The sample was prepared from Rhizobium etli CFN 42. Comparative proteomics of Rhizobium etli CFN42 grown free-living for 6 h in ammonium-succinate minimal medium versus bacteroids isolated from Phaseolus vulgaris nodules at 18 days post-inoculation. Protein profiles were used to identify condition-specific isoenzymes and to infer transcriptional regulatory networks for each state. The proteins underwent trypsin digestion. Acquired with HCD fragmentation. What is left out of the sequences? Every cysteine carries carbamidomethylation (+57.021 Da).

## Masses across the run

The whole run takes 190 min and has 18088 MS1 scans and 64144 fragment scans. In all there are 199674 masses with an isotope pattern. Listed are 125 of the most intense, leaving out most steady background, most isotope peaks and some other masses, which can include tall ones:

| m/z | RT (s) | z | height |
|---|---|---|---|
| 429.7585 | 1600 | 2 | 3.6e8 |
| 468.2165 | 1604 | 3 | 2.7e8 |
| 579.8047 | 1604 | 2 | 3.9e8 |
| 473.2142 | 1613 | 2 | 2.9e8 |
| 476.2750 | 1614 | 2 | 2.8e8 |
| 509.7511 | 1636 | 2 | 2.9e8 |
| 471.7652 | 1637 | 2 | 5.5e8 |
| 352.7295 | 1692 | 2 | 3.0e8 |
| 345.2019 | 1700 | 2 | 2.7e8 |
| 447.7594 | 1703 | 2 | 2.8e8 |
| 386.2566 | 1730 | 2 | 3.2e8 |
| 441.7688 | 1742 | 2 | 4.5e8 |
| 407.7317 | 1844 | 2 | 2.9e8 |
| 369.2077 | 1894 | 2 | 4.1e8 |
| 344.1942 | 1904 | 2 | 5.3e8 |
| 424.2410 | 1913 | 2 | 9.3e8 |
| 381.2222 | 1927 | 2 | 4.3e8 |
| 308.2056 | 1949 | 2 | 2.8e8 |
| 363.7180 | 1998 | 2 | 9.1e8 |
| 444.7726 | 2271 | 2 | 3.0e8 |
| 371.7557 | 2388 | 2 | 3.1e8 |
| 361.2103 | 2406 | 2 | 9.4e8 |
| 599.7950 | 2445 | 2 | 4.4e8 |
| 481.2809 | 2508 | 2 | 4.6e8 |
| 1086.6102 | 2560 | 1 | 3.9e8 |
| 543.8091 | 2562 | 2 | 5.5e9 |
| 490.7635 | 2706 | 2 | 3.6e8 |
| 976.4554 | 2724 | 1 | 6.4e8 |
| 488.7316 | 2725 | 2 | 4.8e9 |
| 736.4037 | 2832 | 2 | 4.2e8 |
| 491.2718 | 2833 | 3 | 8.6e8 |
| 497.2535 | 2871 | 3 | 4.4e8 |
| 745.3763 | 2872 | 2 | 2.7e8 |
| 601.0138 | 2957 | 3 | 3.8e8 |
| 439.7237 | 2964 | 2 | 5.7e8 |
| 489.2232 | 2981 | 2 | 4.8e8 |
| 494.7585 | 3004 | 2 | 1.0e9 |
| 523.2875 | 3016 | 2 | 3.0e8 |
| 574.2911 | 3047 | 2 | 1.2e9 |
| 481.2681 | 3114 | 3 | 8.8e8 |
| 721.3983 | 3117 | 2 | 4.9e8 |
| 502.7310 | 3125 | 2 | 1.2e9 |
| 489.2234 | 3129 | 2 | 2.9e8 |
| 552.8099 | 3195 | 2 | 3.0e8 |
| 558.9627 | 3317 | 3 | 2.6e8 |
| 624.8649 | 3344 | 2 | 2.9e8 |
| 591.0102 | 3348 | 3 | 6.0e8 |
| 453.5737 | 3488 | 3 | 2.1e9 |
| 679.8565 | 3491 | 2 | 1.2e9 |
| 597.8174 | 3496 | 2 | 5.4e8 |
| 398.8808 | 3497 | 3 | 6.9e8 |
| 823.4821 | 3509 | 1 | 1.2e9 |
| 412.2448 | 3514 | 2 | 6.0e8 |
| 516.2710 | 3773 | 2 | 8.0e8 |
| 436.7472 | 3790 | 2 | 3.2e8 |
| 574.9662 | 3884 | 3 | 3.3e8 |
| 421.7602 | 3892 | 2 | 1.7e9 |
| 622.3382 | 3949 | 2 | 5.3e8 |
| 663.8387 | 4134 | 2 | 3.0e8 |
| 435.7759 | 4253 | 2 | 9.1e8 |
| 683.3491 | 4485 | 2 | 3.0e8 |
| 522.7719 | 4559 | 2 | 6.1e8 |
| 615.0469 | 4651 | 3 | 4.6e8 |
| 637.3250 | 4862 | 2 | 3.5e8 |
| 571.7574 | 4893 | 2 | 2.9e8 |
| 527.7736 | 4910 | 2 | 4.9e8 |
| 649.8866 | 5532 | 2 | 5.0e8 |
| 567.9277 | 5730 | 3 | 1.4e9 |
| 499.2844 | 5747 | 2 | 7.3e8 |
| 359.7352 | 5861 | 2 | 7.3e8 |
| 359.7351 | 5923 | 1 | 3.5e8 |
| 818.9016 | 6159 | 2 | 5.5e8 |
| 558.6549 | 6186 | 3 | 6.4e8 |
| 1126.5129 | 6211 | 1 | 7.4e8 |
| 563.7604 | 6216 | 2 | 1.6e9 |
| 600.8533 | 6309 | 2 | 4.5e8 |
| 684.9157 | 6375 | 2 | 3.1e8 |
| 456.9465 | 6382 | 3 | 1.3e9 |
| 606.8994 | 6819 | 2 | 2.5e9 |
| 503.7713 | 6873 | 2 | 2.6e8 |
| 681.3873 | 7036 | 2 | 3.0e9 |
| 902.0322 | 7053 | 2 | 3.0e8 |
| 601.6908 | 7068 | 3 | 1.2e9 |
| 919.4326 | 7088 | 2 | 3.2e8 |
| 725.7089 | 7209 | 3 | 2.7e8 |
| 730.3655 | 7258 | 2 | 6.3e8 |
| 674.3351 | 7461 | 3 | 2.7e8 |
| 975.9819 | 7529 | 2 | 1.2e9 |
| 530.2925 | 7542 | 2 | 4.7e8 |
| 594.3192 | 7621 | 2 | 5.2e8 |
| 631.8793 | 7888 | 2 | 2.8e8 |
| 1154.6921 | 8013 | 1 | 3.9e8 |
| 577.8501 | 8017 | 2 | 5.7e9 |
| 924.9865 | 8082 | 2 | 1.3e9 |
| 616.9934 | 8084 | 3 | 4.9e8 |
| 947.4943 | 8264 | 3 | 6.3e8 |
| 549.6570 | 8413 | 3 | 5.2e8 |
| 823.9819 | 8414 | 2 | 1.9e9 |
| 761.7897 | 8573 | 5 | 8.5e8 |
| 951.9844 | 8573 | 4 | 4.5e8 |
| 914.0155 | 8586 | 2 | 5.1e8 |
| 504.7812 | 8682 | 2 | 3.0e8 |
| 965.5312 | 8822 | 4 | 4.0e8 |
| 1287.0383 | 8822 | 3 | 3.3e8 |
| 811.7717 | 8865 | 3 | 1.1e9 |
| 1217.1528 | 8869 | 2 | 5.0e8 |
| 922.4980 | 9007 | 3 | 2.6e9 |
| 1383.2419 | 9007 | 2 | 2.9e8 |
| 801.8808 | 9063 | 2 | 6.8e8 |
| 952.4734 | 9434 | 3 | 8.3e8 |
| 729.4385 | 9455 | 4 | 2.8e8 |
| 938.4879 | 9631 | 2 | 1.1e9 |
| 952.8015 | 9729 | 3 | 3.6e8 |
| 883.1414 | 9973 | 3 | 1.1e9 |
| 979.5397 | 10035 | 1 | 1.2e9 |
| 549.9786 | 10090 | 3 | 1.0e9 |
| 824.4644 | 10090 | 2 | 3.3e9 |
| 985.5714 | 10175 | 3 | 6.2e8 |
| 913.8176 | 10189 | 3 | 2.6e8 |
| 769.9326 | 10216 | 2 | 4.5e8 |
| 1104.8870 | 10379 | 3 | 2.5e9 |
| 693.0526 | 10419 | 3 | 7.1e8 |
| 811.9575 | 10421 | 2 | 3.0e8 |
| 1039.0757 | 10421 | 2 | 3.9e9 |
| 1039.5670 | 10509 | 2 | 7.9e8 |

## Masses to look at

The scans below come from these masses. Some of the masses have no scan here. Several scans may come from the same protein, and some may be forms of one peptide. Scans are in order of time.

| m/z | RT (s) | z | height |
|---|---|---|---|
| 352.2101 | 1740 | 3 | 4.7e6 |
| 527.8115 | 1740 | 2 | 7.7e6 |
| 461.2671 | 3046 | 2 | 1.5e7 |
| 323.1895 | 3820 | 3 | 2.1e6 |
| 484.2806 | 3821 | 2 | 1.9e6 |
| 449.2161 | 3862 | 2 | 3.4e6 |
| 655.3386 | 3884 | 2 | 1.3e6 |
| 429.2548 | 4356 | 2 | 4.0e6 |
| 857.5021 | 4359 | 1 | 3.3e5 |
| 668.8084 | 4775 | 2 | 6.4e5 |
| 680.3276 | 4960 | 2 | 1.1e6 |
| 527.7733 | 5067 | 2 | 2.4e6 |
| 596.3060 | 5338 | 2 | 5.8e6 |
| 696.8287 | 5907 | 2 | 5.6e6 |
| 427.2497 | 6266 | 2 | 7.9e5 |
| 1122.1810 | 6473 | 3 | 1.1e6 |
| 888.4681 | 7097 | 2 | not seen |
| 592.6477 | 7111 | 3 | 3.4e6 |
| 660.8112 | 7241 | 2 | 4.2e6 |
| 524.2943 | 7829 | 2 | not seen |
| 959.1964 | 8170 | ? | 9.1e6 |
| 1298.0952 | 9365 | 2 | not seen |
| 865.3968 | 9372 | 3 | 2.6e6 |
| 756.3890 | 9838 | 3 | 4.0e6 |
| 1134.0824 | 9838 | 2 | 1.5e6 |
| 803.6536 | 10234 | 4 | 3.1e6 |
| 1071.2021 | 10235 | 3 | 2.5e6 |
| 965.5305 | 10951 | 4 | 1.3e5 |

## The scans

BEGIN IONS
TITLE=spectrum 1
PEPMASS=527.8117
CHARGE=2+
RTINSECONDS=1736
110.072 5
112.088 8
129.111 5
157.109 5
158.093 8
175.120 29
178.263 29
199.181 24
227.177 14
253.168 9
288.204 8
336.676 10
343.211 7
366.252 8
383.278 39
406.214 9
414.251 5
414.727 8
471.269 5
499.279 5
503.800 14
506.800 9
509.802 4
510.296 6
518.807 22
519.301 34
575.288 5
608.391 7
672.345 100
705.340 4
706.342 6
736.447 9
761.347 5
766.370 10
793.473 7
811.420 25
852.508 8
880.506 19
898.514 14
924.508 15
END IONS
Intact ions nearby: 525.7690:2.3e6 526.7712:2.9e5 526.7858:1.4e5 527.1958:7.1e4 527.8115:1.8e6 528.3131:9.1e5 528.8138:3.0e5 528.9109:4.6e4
Peak assignments:
175.120  y(1) +R
575.288  y(5)
672.345  y(6) +P
336.676  y(6)(2+)
414.727  y(7)(2+) +R
471.269  y(8)(2+) +L
227.177  b(2) +IL
383.278  b(3) +R
608.391  b(5) +PQ
736.447  b(6) +Q
793.473  b(7) +G
880.506  b(8) +S
157.109  y(1)-H2O
158.093  y(1)-NH3
811.420  y(7)-NH3
406.214  y(7)-NH3(2+)
924.508  y(8)-NH3
366.252  b(3)-NH3
199.181  a(2)
852.508  a(8)
518.807  parent-H2O(2+)
519.301  parent-NH3(2+)
112.088  imm(R-NH3)
Proposed peptide: ILRPQQGSR [confident]

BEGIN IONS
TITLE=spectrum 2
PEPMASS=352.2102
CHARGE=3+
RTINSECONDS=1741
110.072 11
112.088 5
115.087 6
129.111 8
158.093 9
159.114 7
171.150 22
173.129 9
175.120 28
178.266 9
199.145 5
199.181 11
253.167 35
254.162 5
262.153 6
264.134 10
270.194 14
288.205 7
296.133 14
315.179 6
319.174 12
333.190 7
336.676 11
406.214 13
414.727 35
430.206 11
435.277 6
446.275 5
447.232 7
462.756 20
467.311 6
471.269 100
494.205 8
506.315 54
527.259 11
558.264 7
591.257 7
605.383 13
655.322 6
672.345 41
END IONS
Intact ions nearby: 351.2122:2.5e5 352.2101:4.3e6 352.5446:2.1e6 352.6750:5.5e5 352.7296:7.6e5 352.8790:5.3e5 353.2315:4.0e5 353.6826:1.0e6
Same neutral mass as scan 1, in a different charge state and at about the same time. The peaks in common include scan 1's y(1), y(6), y(6)(2+), y(7)(2+) and y(8)(2+).
Peak assignments:
175.120  y(1) +R
262.153  y(2) +S
319.174  y(3) +G
447.232  y(4) +Q
672.345  y(6) +PQ
336.676  y(6)(2+)
414.727  y(7)(2+) +R
471.269  y(8)(2+) +L
158.093  y(1)-NH3
430.206  y(4)-NH3
558.264  y(5)-NH3
655.322  y(6)-NH3
406.214  y(7)-NH3(2+)
462.756  y(8)-NH3(2+)
199.181  a(2)
254.162  int. RP
270.194  int. LR
112.088  imm(R-NH3)
Proposed peptide: ILRPQQGSR [confident]

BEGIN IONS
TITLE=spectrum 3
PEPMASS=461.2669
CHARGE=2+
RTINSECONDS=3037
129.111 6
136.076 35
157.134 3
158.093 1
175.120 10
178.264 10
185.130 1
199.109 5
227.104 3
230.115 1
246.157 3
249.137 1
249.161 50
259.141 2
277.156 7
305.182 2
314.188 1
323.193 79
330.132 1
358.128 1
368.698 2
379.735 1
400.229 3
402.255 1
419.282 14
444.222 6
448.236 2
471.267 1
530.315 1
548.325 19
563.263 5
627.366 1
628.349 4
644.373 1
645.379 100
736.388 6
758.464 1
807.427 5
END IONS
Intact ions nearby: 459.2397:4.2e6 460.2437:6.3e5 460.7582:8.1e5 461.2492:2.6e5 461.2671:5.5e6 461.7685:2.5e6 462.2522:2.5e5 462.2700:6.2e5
Peak assignments: nothing assigned
Proposed peptide: no peptide assigned

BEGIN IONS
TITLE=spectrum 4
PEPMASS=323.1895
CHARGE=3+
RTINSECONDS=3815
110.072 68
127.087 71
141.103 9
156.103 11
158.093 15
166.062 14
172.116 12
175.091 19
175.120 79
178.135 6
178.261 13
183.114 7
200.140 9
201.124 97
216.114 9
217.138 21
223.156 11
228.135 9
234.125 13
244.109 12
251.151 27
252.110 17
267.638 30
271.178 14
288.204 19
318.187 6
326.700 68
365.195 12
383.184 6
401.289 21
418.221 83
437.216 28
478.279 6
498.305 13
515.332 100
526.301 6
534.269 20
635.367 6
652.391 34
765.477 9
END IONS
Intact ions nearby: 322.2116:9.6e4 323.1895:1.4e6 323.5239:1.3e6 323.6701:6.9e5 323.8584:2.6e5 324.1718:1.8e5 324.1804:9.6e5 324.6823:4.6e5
Peak assignments:
175.120  y(1) +R
288.204  y(2) +L
401.289  y(3) +I
515.332  y(4) +N
652.391  y(5) +H
326.700  y(5)(2+)
765.477  y(6) +L
158.093  y(1)-NH3
271.178  y(2)-NH3
498.305  y(4)-NH3
635.367  y(5)-NH3
318.187  y(5)-NH3(2+)
175.091  a(2)
200.140  int. NI-CO
223.156  int. LH-CO
228.135  int. NI
251.151  int. LH
252.110  int. HN
365.195  int. LHN
478.279  int. LHNI
110.072  imm(H)
Proposed peptide: AMLHNILR [confident]

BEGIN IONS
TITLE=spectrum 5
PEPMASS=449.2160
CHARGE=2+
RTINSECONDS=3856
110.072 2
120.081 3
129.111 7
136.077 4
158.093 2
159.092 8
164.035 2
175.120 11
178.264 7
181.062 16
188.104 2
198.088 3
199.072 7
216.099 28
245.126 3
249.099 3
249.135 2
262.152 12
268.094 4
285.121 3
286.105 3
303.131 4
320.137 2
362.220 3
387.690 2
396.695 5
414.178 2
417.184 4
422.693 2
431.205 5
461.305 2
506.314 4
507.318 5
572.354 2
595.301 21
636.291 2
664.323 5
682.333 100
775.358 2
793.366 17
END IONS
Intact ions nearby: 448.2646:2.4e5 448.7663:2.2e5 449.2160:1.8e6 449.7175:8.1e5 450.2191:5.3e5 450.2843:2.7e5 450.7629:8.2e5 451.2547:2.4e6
Peak assignments:
175.120  y(1) +R
262.152  y(2) +S
595.301  y(4) +FW
682.333  y(5) +S
216.099  b(2) +SQ
303.131  b(3) +S
158.093  y(1)-NH3
245.126  y(2)-NH3
431.205  y(3)-NH3
664.323  y(5)-H2O
793.366  y(6)-NH3
396.695  y(6)-H2O(2+)
198.088  b(2)-H2O
199.072  b(2)-NH3
285.121  b(3)-H2O
286.105  b(3)-NH3
188.104  a(2)
120.081  imm(F)
159.092  imm(W)
Proposed peptide: SQSFWSR [probable]

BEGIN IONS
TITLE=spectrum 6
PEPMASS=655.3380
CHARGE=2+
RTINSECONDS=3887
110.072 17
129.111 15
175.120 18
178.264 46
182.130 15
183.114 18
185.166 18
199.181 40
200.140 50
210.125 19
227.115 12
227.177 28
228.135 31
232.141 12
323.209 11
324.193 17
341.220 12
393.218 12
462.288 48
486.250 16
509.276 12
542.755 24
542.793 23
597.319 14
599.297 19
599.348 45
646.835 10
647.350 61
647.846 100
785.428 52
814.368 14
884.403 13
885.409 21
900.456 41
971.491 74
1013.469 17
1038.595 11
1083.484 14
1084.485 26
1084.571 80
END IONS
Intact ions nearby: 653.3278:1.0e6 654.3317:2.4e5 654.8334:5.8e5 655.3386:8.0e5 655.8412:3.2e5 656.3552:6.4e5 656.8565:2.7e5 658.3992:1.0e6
Peak assignments:
227.115  y(2) +HA
884.403  y(7)
1083.484  y(9) +AQ
227.177  b(2) +IL
199.181  a(2)
646.835  parent-NH3(2+)
110.072  imm(H)
Proposed peptide: ILAQAWREDHA [probable]

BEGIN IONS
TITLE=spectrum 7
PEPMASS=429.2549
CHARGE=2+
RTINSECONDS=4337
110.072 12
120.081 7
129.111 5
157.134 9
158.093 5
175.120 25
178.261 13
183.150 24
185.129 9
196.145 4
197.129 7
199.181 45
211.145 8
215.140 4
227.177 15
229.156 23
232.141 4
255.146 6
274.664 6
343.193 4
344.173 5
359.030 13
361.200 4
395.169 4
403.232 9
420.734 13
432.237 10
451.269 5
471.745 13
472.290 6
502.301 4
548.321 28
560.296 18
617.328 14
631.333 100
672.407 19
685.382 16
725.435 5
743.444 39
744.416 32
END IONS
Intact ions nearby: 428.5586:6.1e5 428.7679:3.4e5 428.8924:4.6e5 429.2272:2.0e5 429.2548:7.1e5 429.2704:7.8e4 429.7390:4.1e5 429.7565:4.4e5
Peak assignments:
175.120  y(1) +R
361.200  y(2) +W
432.237  y(3) +A
560.296  y(4) +Q
631.333  y(5) +A
744.416  y(6) +L
227.177  b(2) +IL
158.093  y(1)-NH3
344.173  y(2)-NH3
199.181  a(2)
157.134  int. LA-CO
185.129  int. LA
Proposed peptide: ILAQAWR [confident]

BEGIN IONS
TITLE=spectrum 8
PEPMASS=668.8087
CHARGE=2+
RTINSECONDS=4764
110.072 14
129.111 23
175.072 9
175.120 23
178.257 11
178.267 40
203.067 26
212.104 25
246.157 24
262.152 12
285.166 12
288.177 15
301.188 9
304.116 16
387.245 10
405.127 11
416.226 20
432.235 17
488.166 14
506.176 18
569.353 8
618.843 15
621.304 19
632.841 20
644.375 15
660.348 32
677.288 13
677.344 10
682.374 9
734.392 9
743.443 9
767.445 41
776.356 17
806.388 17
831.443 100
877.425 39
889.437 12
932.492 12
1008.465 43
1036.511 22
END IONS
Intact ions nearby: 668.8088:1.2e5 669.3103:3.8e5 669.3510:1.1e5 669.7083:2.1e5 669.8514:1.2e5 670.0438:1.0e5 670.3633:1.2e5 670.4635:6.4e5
Peak assignments:
175.120  y(1) +R
621.304  y(5)
734.392  y(6) +L
831.443  y(7) +P
416.226  y(7)(2+)
932.492  y(8) +T
203.067  b(2) +SD
405.127  b(4) +SD
506.176  b(5) +T
767.445  y(7)-CH4SO
488.166  b(5)-H2O
175.072  a(2)
304.116  int. SDT
Proposed peptide: SDSDTPLADM[Oxidation]IR [possible]; or SDSDTPIADM[Oxidation]IR [possible]

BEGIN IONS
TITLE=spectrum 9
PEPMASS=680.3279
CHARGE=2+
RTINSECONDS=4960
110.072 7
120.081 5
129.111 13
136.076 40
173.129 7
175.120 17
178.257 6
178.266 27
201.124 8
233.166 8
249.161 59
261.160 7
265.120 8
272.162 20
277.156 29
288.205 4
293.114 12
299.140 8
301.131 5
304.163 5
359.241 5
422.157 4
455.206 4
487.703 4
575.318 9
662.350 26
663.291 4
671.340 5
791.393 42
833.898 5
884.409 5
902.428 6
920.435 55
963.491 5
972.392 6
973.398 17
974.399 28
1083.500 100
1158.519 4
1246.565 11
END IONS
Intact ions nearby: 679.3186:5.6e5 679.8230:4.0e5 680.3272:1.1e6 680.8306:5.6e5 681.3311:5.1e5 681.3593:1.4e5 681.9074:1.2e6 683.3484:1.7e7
Peak assignments:
175.120  y(1) +R
288.205  y(2) +L
359.241  y(3) +A
575.318  y(5) +SE
662.350  y(6) +S
791.393  y(7) +E
920.435  y(8) +E
1083.500  y(9) +Y
1246.565  y(10) +Y
277.156  b(2) +LY
902.428  y(8)-H2O
249.161  a(2)
265.120  int. YE-CO
293.114  int. YE
422.157  int. YEE
136.076  imm(Y)
Proposed peptide: LYYEESSEALR [confident]

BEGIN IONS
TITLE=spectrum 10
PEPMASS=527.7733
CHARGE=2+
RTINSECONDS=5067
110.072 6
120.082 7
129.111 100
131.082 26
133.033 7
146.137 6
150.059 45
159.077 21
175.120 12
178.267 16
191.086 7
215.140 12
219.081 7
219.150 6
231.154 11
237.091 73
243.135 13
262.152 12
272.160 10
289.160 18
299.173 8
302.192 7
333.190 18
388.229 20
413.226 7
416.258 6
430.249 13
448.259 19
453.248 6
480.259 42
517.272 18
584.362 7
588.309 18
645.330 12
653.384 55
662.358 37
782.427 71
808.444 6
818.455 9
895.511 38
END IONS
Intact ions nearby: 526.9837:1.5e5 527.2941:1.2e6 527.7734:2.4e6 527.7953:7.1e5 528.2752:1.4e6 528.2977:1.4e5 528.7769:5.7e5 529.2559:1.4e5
Peak assignments: nothing assigned
Proposed peptide: unidentified

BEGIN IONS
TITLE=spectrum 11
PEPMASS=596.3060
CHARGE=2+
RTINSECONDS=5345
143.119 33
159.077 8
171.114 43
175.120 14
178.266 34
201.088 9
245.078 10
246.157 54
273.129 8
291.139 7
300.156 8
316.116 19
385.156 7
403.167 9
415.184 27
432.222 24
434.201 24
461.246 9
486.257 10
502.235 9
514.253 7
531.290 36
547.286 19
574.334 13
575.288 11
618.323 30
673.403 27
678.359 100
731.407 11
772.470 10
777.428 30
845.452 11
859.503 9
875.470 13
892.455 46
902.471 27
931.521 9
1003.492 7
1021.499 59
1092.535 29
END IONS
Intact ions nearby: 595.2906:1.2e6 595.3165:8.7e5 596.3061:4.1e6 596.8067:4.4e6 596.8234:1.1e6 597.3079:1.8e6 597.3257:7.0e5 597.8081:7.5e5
Peak assignments:
175.120  y(1) +R
246.157  y(2) +A
432.222  y(4) +AD
531.290  y(5) +V
678.359  y(6) +F
777.428  y(7) +V
892.455  y(8) +D
1021.499  y(9) +E
1092.535  y(10) +A
171.114  b(2) +VA
300.156  b(3) +E
415.184  b(4) +D
514.253  b(5) +V
1003.492  y(9)-H2O
143.119  a(2)
486.257  a(5)
201.088  int. AE
245.078  int. ED
316.116  int. AED
Proposed peptide: VAEDVFVADAR [confident]

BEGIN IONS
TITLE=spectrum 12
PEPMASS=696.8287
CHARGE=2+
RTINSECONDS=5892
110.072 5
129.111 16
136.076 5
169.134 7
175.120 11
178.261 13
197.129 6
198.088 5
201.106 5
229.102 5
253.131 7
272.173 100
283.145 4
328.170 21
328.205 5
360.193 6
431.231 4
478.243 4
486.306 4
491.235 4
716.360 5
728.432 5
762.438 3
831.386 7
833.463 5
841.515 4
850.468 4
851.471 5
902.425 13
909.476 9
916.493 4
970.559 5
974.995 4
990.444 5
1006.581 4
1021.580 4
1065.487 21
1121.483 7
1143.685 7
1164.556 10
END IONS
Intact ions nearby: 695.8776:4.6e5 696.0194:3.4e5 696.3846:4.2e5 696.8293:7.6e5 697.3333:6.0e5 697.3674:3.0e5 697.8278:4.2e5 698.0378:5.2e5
Peak assignments:
175.120  y(1) +R
272.173  y(2) +P
716.360  y(6)
831.386  y(7) +D
902.425  y(8) +A
1065.487  y(9) +Y
1164.556  y(10) +V
229.102  b(2) +MP
328.170  b(3) +V
491.235  b(4) +Y
1121.483  b(10)
201.106  a(2)
169.134  int. PV-CO
197.129  int. PV
360.193  int. PVY
431.231  int. PVYA
136.076  imm(Y)
Proposed peptide: MPVYADTLDDPR [confident]

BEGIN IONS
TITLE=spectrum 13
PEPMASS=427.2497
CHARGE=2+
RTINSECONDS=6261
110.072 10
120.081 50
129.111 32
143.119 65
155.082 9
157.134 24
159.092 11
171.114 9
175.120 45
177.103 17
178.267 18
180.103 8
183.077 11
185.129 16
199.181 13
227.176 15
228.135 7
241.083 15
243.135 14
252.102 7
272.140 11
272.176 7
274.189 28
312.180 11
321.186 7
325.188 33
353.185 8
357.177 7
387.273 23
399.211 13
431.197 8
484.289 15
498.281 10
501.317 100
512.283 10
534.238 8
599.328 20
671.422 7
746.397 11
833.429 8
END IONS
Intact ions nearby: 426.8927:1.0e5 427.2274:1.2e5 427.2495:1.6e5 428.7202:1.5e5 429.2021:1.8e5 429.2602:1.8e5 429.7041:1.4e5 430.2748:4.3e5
Peak assignments:
175.120  y(1) +R
274.189  y(2) +V
387.273  y(3) +I
110.072  imm(H)
Proposed peptide: [Acetyl]-SHSLIVR [unlikely]

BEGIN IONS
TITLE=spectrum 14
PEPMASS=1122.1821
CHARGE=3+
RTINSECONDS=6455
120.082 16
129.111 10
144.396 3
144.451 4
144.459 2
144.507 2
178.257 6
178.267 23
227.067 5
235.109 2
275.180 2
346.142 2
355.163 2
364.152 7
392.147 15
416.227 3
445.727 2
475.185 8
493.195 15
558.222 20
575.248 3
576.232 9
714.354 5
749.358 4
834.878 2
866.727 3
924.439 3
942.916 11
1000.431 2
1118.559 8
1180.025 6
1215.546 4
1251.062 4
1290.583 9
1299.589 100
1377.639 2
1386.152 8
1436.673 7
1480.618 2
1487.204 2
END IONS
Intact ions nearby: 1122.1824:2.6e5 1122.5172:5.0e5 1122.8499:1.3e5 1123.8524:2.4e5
Peak assignments:
416.227  y(4)
445.727  y(9)(2+)
1118.559  y(11) +EV
834.878  y(17)(2+)
942.916  y(19)(2+) +SE
1000.431  y(20)(2+) +D
120.082  imm(F)
Proposed peptide: MSDFTTKPAADAKDSESSSSSDEVGSSSRPSGR at M+1 [possible]

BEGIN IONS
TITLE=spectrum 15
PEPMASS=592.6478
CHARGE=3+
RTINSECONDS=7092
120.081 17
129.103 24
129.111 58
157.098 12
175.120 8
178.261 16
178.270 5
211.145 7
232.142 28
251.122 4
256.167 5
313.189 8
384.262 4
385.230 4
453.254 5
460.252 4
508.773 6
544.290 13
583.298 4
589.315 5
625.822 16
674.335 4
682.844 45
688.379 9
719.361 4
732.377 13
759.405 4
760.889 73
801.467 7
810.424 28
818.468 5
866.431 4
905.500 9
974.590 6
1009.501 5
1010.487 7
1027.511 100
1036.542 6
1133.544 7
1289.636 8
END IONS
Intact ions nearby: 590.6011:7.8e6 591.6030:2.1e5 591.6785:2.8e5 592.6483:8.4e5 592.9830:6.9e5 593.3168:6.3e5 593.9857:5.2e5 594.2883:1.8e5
Peak assignments:
175.120  y(1) +R
232.142  y(2) +G
508.773  y(9)(2+)
544.290  y(10)(2+) +A
625.822  y(11)(2+) +Y
682.844  y(12)(2+) +N
732.377  y(13)(2+) +V
760.889  y(14)(2+) +G
810.424  y(15)(2+) +V
157.098  b(2) +GV
256.167  b(3) +V
313.189  b(4) +G
583.298  y(5)-NH3
674.335  y(12)-NH3(2+)
129.103  a(2)
Proposed peptide: GVVGVNYATAMLRPDGR [confident]

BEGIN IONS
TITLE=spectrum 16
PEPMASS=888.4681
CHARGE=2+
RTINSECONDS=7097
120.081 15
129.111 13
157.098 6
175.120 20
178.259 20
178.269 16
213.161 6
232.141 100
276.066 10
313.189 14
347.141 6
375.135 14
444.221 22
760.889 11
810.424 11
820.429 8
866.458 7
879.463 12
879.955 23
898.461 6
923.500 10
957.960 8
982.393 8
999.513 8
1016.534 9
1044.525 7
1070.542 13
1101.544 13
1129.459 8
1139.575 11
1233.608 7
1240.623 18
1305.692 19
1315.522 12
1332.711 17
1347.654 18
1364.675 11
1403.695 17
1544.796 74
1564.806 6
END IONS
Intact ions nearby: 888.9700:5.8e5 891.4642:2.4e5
Same neutral mass as scan 15, at another charge and at about the same time. Recurring here: that scan's b(2), b(4), y(1), y(2), y(14)(2+) and y(15)(2+).
Peak assignments:
175.120  y(1) +R
232.141  y(2) +G
444.221  y(4) +PD
1016.534  y(9)
1364.675  y(12) +NYA
760.889  y(14)(2+) +GV
810.424  y(15)(2+) +V
157.098  b(2) +GV
313.189  b(4) +VG
1332.711  b(13)
1544.796  b(15) +PD
898.461  y(8)-NH3
999.513  y(9)-NH3
1070.542  y(10)-NH3
1233.608  y(11)-NH3
1347.654  y(12)-NH3
879.463  parent-H2O(2+)
879.955  parent-NH3(2+)
Proposed peptide: GVVGVNYATAMLRPDGR [confident]
Likely also present: CDVYTTDQSGLYSLR [z=2] - b(2) 276.066, b(3) 375.135, y(8) 923.500, y(10) 1139.575, y(11) 1240.623, y(12) 1403.695

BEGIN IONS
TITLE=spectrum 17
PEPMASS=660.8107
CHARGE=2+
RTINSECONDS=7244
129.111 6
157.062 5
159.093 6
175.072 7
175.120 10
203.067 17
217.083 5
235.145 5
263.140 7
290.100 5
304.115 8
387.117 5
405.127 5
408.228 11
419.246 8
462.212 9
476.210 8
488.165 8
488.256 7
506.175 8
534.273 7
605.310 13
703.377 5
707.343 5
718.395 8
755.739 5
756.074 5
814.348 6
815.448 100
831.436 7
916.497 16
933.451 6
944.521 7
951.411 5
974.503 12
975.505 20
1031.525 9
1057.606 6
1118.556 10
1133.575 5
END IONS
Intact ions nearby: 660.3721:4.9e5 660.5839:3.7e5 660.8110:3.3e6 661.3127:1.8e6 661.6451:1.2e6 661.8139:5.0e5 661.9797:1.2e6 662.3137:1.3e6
Peak assignments:
175.120  y(1) +R
419.246  y(3) +MI
534.273  y(4) +D
605.310  y(5) +A
718.395  y(6) +L
815.448  y(7) +P
408.228  y(7)(2+)
916.497  y(8) +T
1031.525  y(9) +D
1118.556  y(10) +S
203.067  b(2) +SD
290.100  b(3) +S
405.127  b(4) +D
506.175  b(5) +T
387.117  b(4)-H2O
488.165  b(5)-H2O
175.072  a(2)
217.083  int. DT
304.115  int. SDT
Proposed peptide: SDSDTPLADMIR [possible]; or SDSDTPIADMIR [possible]
Likely also present: VYLLQLETGQR [z=2] - b(2) 263.140, y(6) 703.377, y(7) 831.436, y(8) 944.521, y(9) 1057.606

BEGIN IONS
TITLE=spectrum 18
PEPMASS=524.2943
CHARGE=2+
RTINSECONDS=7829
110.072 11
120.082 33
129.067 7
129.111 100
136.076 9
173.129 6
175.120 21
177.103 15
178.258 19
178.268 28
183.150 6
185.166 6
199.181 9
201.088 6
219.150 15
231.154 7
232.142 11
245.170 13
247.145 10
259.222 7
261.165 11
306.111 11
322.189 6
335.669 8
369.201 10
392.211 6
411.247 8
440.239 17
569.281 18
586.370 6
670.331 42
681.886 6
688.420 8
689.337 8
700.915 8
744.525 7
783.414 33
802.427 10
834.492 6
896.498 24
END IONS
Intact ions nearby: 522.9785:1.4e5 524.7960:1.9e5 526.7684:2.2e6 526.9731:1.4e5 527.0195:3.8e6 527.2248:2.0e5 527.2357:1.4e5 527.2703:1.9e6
Peak assignments: nothing assigned
Proposed peptide: unassigned

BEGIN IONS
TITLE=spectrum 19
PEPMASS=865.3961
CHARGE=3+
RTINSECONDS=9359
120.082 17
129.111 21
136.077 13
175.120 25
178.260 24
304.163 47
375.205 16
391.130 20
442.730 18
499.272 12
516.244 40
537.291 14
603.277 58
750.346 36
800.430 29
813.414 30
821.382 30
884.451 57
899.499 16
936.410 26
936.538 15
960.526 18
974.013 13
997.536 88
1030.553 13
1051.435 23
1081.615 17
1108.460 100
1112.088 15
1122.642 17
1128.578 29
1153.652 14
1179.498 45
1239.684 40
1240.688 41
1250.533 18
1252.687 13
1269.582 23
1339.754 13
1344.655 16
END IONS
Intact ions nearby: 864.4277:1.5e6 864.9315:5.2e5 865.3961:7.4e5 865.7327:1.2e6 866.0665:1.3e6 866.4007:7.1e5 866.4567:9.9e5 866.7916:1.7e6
Peak assignments:
175.120  y(1) +R
304.163  y(2) +E
516.244  y(4) +PD
603.277  y(5) +S
750.346  y(6) +F
821.382  y(7) +A
936.410  y(8) +D
1051.435  y(9) +D
1108.460  y(10) +G
1179.498  y(11) +A
1250.533  y(12) +A
813.414  b(7)
884.451  b(8) +A
442.730  b(8)(2+)
997.536  b(9) +L
499.272  b(9)(2+)
1128.578  b(10) +M
1344.655  b(12) +TD
120.082  imm(F)
Proposed peptide: LREDLADALMTDAAGDDAFSPDER [confident]

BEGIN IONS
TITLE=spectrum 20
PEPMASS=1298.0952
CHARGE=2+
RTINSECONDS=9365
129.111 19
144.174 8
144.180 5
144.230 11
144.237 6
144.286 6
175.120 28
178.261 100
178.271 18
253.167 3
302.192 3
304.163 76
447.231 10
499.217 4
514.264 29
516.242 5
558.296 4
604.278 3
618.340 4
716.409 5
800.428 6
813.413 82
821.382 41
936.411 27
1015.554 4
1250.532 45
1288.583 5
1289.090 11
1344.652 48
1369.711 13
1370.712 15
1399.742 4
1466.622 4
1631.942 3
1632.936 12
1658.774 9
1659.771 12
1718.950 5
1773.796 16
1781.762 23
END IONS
Peak assignments:
175.120  y(1) +R
304.163  y(2) +E
516.242  y(4) +PD
821.382  y(7) +AFS
936.411  y(8) +D
1250.532  y(12)
1781.762  y(17)
514.264  b(4)
813.413  b(7) +LAD
1344.652  b(12)
1658.774  b(16)
1773.796  b(17) +D
499.217  y(4)-NH3
253.167  b(2)-NH3
1288.583  parent-H2O(2+)
1289.090  parent-NH3(2+)
1659.771  b(16) M+1
Proposed peptide: LREDLADALMTDAAGDDAFSPDER at M+1 [probable]

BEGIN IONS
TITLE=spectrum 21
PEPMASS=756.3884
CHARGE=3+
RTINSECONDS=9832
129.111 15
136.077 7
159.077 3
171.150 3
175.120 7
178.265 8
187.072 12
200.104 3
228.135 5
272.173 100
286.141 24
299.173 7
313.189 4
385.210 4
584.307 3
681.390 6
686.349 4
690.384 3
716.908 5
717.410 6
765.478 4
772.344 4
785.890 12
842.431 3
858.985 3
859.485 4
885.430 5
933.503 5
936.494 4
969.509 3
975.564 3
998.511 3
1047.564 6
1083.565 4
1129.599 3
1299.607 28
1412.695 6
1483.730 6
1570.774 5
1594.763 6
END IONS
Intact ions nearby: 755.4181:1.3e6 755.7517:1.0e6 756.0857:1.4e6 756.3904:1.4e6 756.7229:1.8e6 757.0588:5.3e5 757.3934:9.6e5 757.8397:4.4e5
Peak assignments:
175.120  y(1) +R
272.173  y(2) +P
686.349  y(6)
936.494  y(8) +HI
1083.565  y(9) +F
1570.774  y(13)
785.890  y(13)(2+)
842.431  y(14)(2+) +L
187.072  b(2) +GE
286.141  b(3) +V
385.210  b(4) +V
584.307  b(6) +QA
159.077  a(2)
200.104  int. QA
228.135  int. VQ
299.173  int. VQA
313.189  int. QAL
772.344  int. PNFEFH
Proposed peptide: GEVVQALPNFEFHILDADPR [confident]

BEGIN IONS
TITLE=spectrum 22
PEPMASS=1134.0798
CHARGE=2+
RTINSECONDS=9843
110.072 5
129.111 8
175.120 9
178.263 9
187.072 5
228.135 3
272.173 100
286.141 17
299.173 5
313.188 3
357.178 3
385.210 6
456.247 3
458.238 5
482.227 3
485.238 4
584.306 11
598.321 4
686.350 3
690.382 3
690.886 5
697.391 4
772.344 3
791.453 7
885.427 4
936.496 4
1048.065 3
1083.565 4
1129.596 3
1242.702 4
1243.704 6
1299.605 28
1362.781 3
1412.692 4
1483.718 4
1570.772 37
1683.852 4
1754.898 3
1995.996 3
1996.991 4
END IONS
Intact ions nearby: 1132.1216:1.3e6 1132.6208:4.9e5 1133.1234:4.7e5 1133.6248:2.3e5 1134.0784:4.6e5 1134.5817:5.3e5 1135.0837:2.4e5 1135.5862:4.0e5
The same neutral mass as scan 21, in a different charge state and at about the same time. The peaks in common include scan 21's b(4), b(6), y(1), y(2), y(6), y(8), y(9) and y(13).
Peak assignments:
175.120  y(1) +R
272.173  y(2) +P
458.238  y(4) +AD
686.350  y(6) +LD
936.496  y(8) +HI
1083.565  y(9) +F
1570.772  y(13)
1683.852  y(14) +L
1754.898  y(15) +A
187.072  b(2) +GE
286.141  b(3) +V
385.210  b(4) +V
584.306  b(6) +QA
697.391  b(7) +L
1995.996  b(18)
228.135  int. VQ
299.173  int. VQA
313.188  int. QAL
456.247  int. EVVQ
772.344  int. PNFEFH
110.072  imm(H)
1996.991  b(18) M+1
Proposed peptide: GEVVQALPNFEFHILDADPR [confident]

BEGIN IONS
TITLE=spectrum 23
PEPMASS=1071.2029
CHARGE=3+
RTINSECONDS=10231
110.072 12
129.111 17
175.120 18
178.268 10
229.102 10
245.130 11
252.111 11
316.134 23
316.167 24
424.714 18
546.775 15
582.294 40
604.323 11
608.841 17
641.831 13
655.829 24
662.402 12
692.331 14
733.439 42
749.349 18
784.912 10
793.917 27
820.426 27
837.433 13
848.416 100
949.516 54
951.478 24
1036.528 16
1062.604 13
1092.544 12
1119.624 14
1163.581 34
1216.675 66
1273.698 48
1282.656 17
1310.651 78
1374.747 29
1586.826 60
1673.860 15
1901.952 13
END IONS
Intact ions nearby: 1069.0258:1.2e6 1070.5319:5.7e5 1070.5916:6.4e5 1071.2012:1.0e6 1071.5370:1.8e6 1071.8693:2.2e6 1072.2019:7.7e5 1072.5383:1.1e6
Peak assignments:
175.120  y(1) +R
662.402  y(6)
733.439  y(7) +A
949.516  y(9) +TD
1062.604  y(10) +L
1119.624  y(11) +G
1216.675  y(12) +P
608.841  y(12)(2+)
1273.698  y(13) +G
1374.747  y(14) +T
1586.826  y(16) +PD
793.917  y(16)(2+)
1673.860  y(17) +S
837.433  y(17)(2+)
1901.952  y(19) +PM
951.478  y(19)(2+)
252.111  b(2) +HN
692.331  b(6)
749.349  b(7) +G
848.416  b(8) +V
424.714  b(8)(2+)
1092.544  b(10) +PF
546.775  b(10)(2+)
1163.581  b(11) +A
582.294  b(11)(2+)
1310.651  b(12) +F
655.829  b(12)(2+)
784.912  y(16)-H2O(2+)
820.426  a(8)
1282.656  a(12)
229.102  int. PM
245.130  int. PF
316.134  int. PMS
316.167  int. PFA
110.072  imm(H)
Proposed peptide: HNVFGHGVPFAFPMSPDTGPGLTDAGFALVR [confident]

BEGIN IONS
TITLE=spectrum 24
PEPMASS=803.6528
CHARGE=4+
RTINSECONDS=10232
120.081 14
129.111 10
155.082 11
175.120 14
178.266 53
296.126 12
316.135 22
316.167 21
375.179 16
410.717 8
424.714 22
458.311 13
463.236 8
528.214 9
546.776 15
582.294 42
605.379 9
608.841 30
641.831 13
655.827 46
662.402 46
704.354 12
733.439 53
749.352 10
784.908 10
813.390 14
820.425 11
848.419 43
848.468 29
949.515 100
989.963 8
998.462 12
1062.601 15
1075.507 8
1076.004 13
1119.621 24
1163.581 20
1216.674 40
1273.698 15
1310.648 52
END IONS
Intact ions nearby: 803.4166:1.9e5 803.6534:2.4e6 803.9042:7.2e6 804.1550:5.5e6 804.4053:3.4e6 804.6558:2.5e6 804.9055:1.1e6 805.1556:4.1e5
The same neutral mass as scan 23, in a different charge state and at about the same time. Recurring here: that scan's y(6), y(7), y(9), y(10), y(11), y(12), y(12)(2+) and y(13).
Peak assignments:
175.120  y(1) +R
458.311  y(4) +ALV
605.379  y(5) +F
662.402  y(6) +G
733.439  y(7) +A
848.468  y(8) +D
949.515  y(9) +T
1062.601  y(10) +L
1119.621  y(11) +G
1216.674  y(12) +P
608.841  y(12)(2+)
1273.698  y(13) +G
749.352  b(7)
375.179  b(7)(2+)
848.419  b(8) +V
424.714  b(8)(2+)
546.776  b(10)(2+) +PF
1163.581  b(11) +A
582.294  b(11)(2+)
1310.648  b(12) +F
655.827  b(12)(2+)
704.354  b(13)(2+) +P
813.390  b(15)(2+) +MS
998.462  b(19)(2+)
1075.507  b(21)(2+) +PG
784.908  y(16)-H2O(2+)
989.963  b(19)-NH3(2+)
820.425  a(8)
155.082  int. GP
316.135  int. PMS
316.167  int. PFA
463.236  int. PFAF
528.214  int. PMSPD
120.081  imm(F)
1076.004  b(21)(2+) M+1
Proposed peptide: HNVFGHGVPFAFPMSPDTGPGLTDAGFALVR [confident]

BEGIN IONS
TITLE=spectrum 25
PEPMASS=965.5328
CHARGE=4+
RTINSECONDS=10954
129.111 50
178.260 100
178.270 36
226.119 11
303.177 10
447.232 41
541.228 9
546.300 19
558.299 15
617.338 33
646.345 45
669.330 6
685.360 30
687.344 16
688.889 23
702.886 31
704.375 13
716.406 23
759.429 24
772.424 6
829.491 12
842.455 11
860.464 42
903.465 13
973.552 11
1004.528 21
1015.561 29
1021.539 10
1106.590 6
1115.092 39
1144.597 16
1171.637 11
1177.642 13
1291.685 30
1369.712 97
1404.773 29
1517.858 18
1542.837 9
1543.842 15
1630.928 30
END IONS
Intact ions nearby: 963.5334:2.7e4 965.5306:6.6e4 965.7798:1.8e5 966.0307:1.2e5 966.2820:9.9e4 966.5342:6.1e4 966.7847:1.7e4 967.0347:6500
Peak assignments: nothing assigned
Proposed peptide: unidentified

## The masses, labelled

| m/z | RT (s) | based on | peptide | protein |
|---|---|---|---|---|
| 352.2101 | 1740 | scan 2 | ILRPQQGSR | Hemolysin protein (Q2KD91) |
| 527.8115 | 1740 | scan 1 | ILRPQQGSR | Hemolysin protein (Q2KD91) |
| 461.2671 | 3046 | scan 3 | no label | - |
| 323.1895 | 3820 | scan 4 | AMLHNILR | Hemolysin protein (Q2KD91) |
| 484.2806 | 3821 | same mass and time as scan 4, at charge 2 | AMLHNILR | Hemolysin protein (Q2KD91) |
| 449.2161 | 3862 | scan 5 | SQSFWSR | Hemolysin protein (Q2KD91) |
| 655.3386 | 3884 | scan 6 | ILAQAWREDHA | Membrane dipeptidase protein (Q2K351) |
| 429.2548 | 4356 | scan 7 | ILAQAWR | Membrane dipeptidase protein (Q2K351) |
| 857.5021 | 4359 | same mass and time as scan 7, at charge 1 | ILAQAWR | Membrane dipeptidase protein (Q2K351) |
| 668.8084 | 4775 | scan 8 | SDSDTPLADM[Oxidation]IR (I or L uncertain) | Membrane dipeptidase protein (Q2K351) |
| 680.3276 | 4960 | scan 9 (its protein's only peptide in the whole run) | LYYEESSEALR | HTH-type transcriptional regulator TtuA (A0AAN1EKD4) (rests on one peptide) |
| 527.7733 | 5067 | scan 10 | no label | - |
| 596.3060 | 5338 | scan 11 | VAEDVFVADAR | Hemolysin protein (Q2KD91) |
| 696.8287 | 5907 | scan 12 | MPVYADTLDDPR | Hemolysin protein (Q2KD91) |
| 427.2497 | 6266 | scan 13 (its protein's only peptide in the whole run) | [Acetyl]-SHSLIVR (only a guess) | Acyl-CoA dehydrogenase protein (A0AAN1ENQ1), if the peptide is right (rests on one peptide) |
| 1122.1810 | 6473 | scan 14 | MSDFTTKPAADAKDSESSSSSDEVGSSSRPSGR at M+1 (uncertain) | Hemolysin protein (Q2KD91), if the peptide is right |
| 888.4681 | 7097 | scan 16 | GVVGVNYATAMLRPDGR | Membrane dipeptidase protein (Q2K351) |
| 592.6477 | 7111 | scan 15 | GVVGVNYATAMLRPDGR | Membrane dipeptidase protein (Q2K351) |
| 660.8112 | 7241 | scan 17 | SDSDTPLADMIR (I or L uncertain) | Membrane dipeptidase protein (Q2K351) |
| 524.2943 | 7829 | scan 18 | no label | - |
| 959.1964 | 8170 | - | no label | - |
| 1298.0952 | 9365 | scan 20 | LREDLADALMTDAAGDDAFSPDER at M+1 | Hemolysin protein (Q2KD91) |
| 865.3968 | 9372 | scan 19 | LREDLADALMTDAAGDDAFSPDER | Hemolysin protein (Q2KD91) |
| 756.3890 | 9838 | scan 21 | GEVVQALPNFEFHILDADPR | Hemolysin protein (Q2KD91) |
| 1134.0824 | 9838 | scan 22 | GEVVQALPNFEFHILDADPR | Hemolysin protein (Q2KD91) |
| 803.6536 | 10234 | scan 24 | HNVFGHGVPFAFPMSPDTGPGLTDAGFALVR | Membrane dipeptidase protein (Q2K351) |
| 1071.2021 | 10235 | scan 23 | HNVFGHGVPFAFPMSPDTGPGLTDAGFALVR | Membrane dipeptidase protein (Q2K351) |
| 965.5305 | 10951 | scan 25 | no label | - |

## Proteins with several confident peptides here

- Scans 1, 2, 4, 5, 11, 12, 19, 20, 21 and 22: 7 peptides of Hemolysin protein (RHE_CH00373, Q2KD91). These scans cover residues 34-40, 44-84, 124-135, 270-280 and 321-340 of its 381 residues. Scan 14 may belong here too.
- Scans 6, 7, 8, 15, 16, 17, 23 and 24: 5 peptides of Membrane dipeptidase protein (RHE_CH03991, Q2K351). These scans cover residues 161-191, 251-279 and 342-352 of its 352 residues.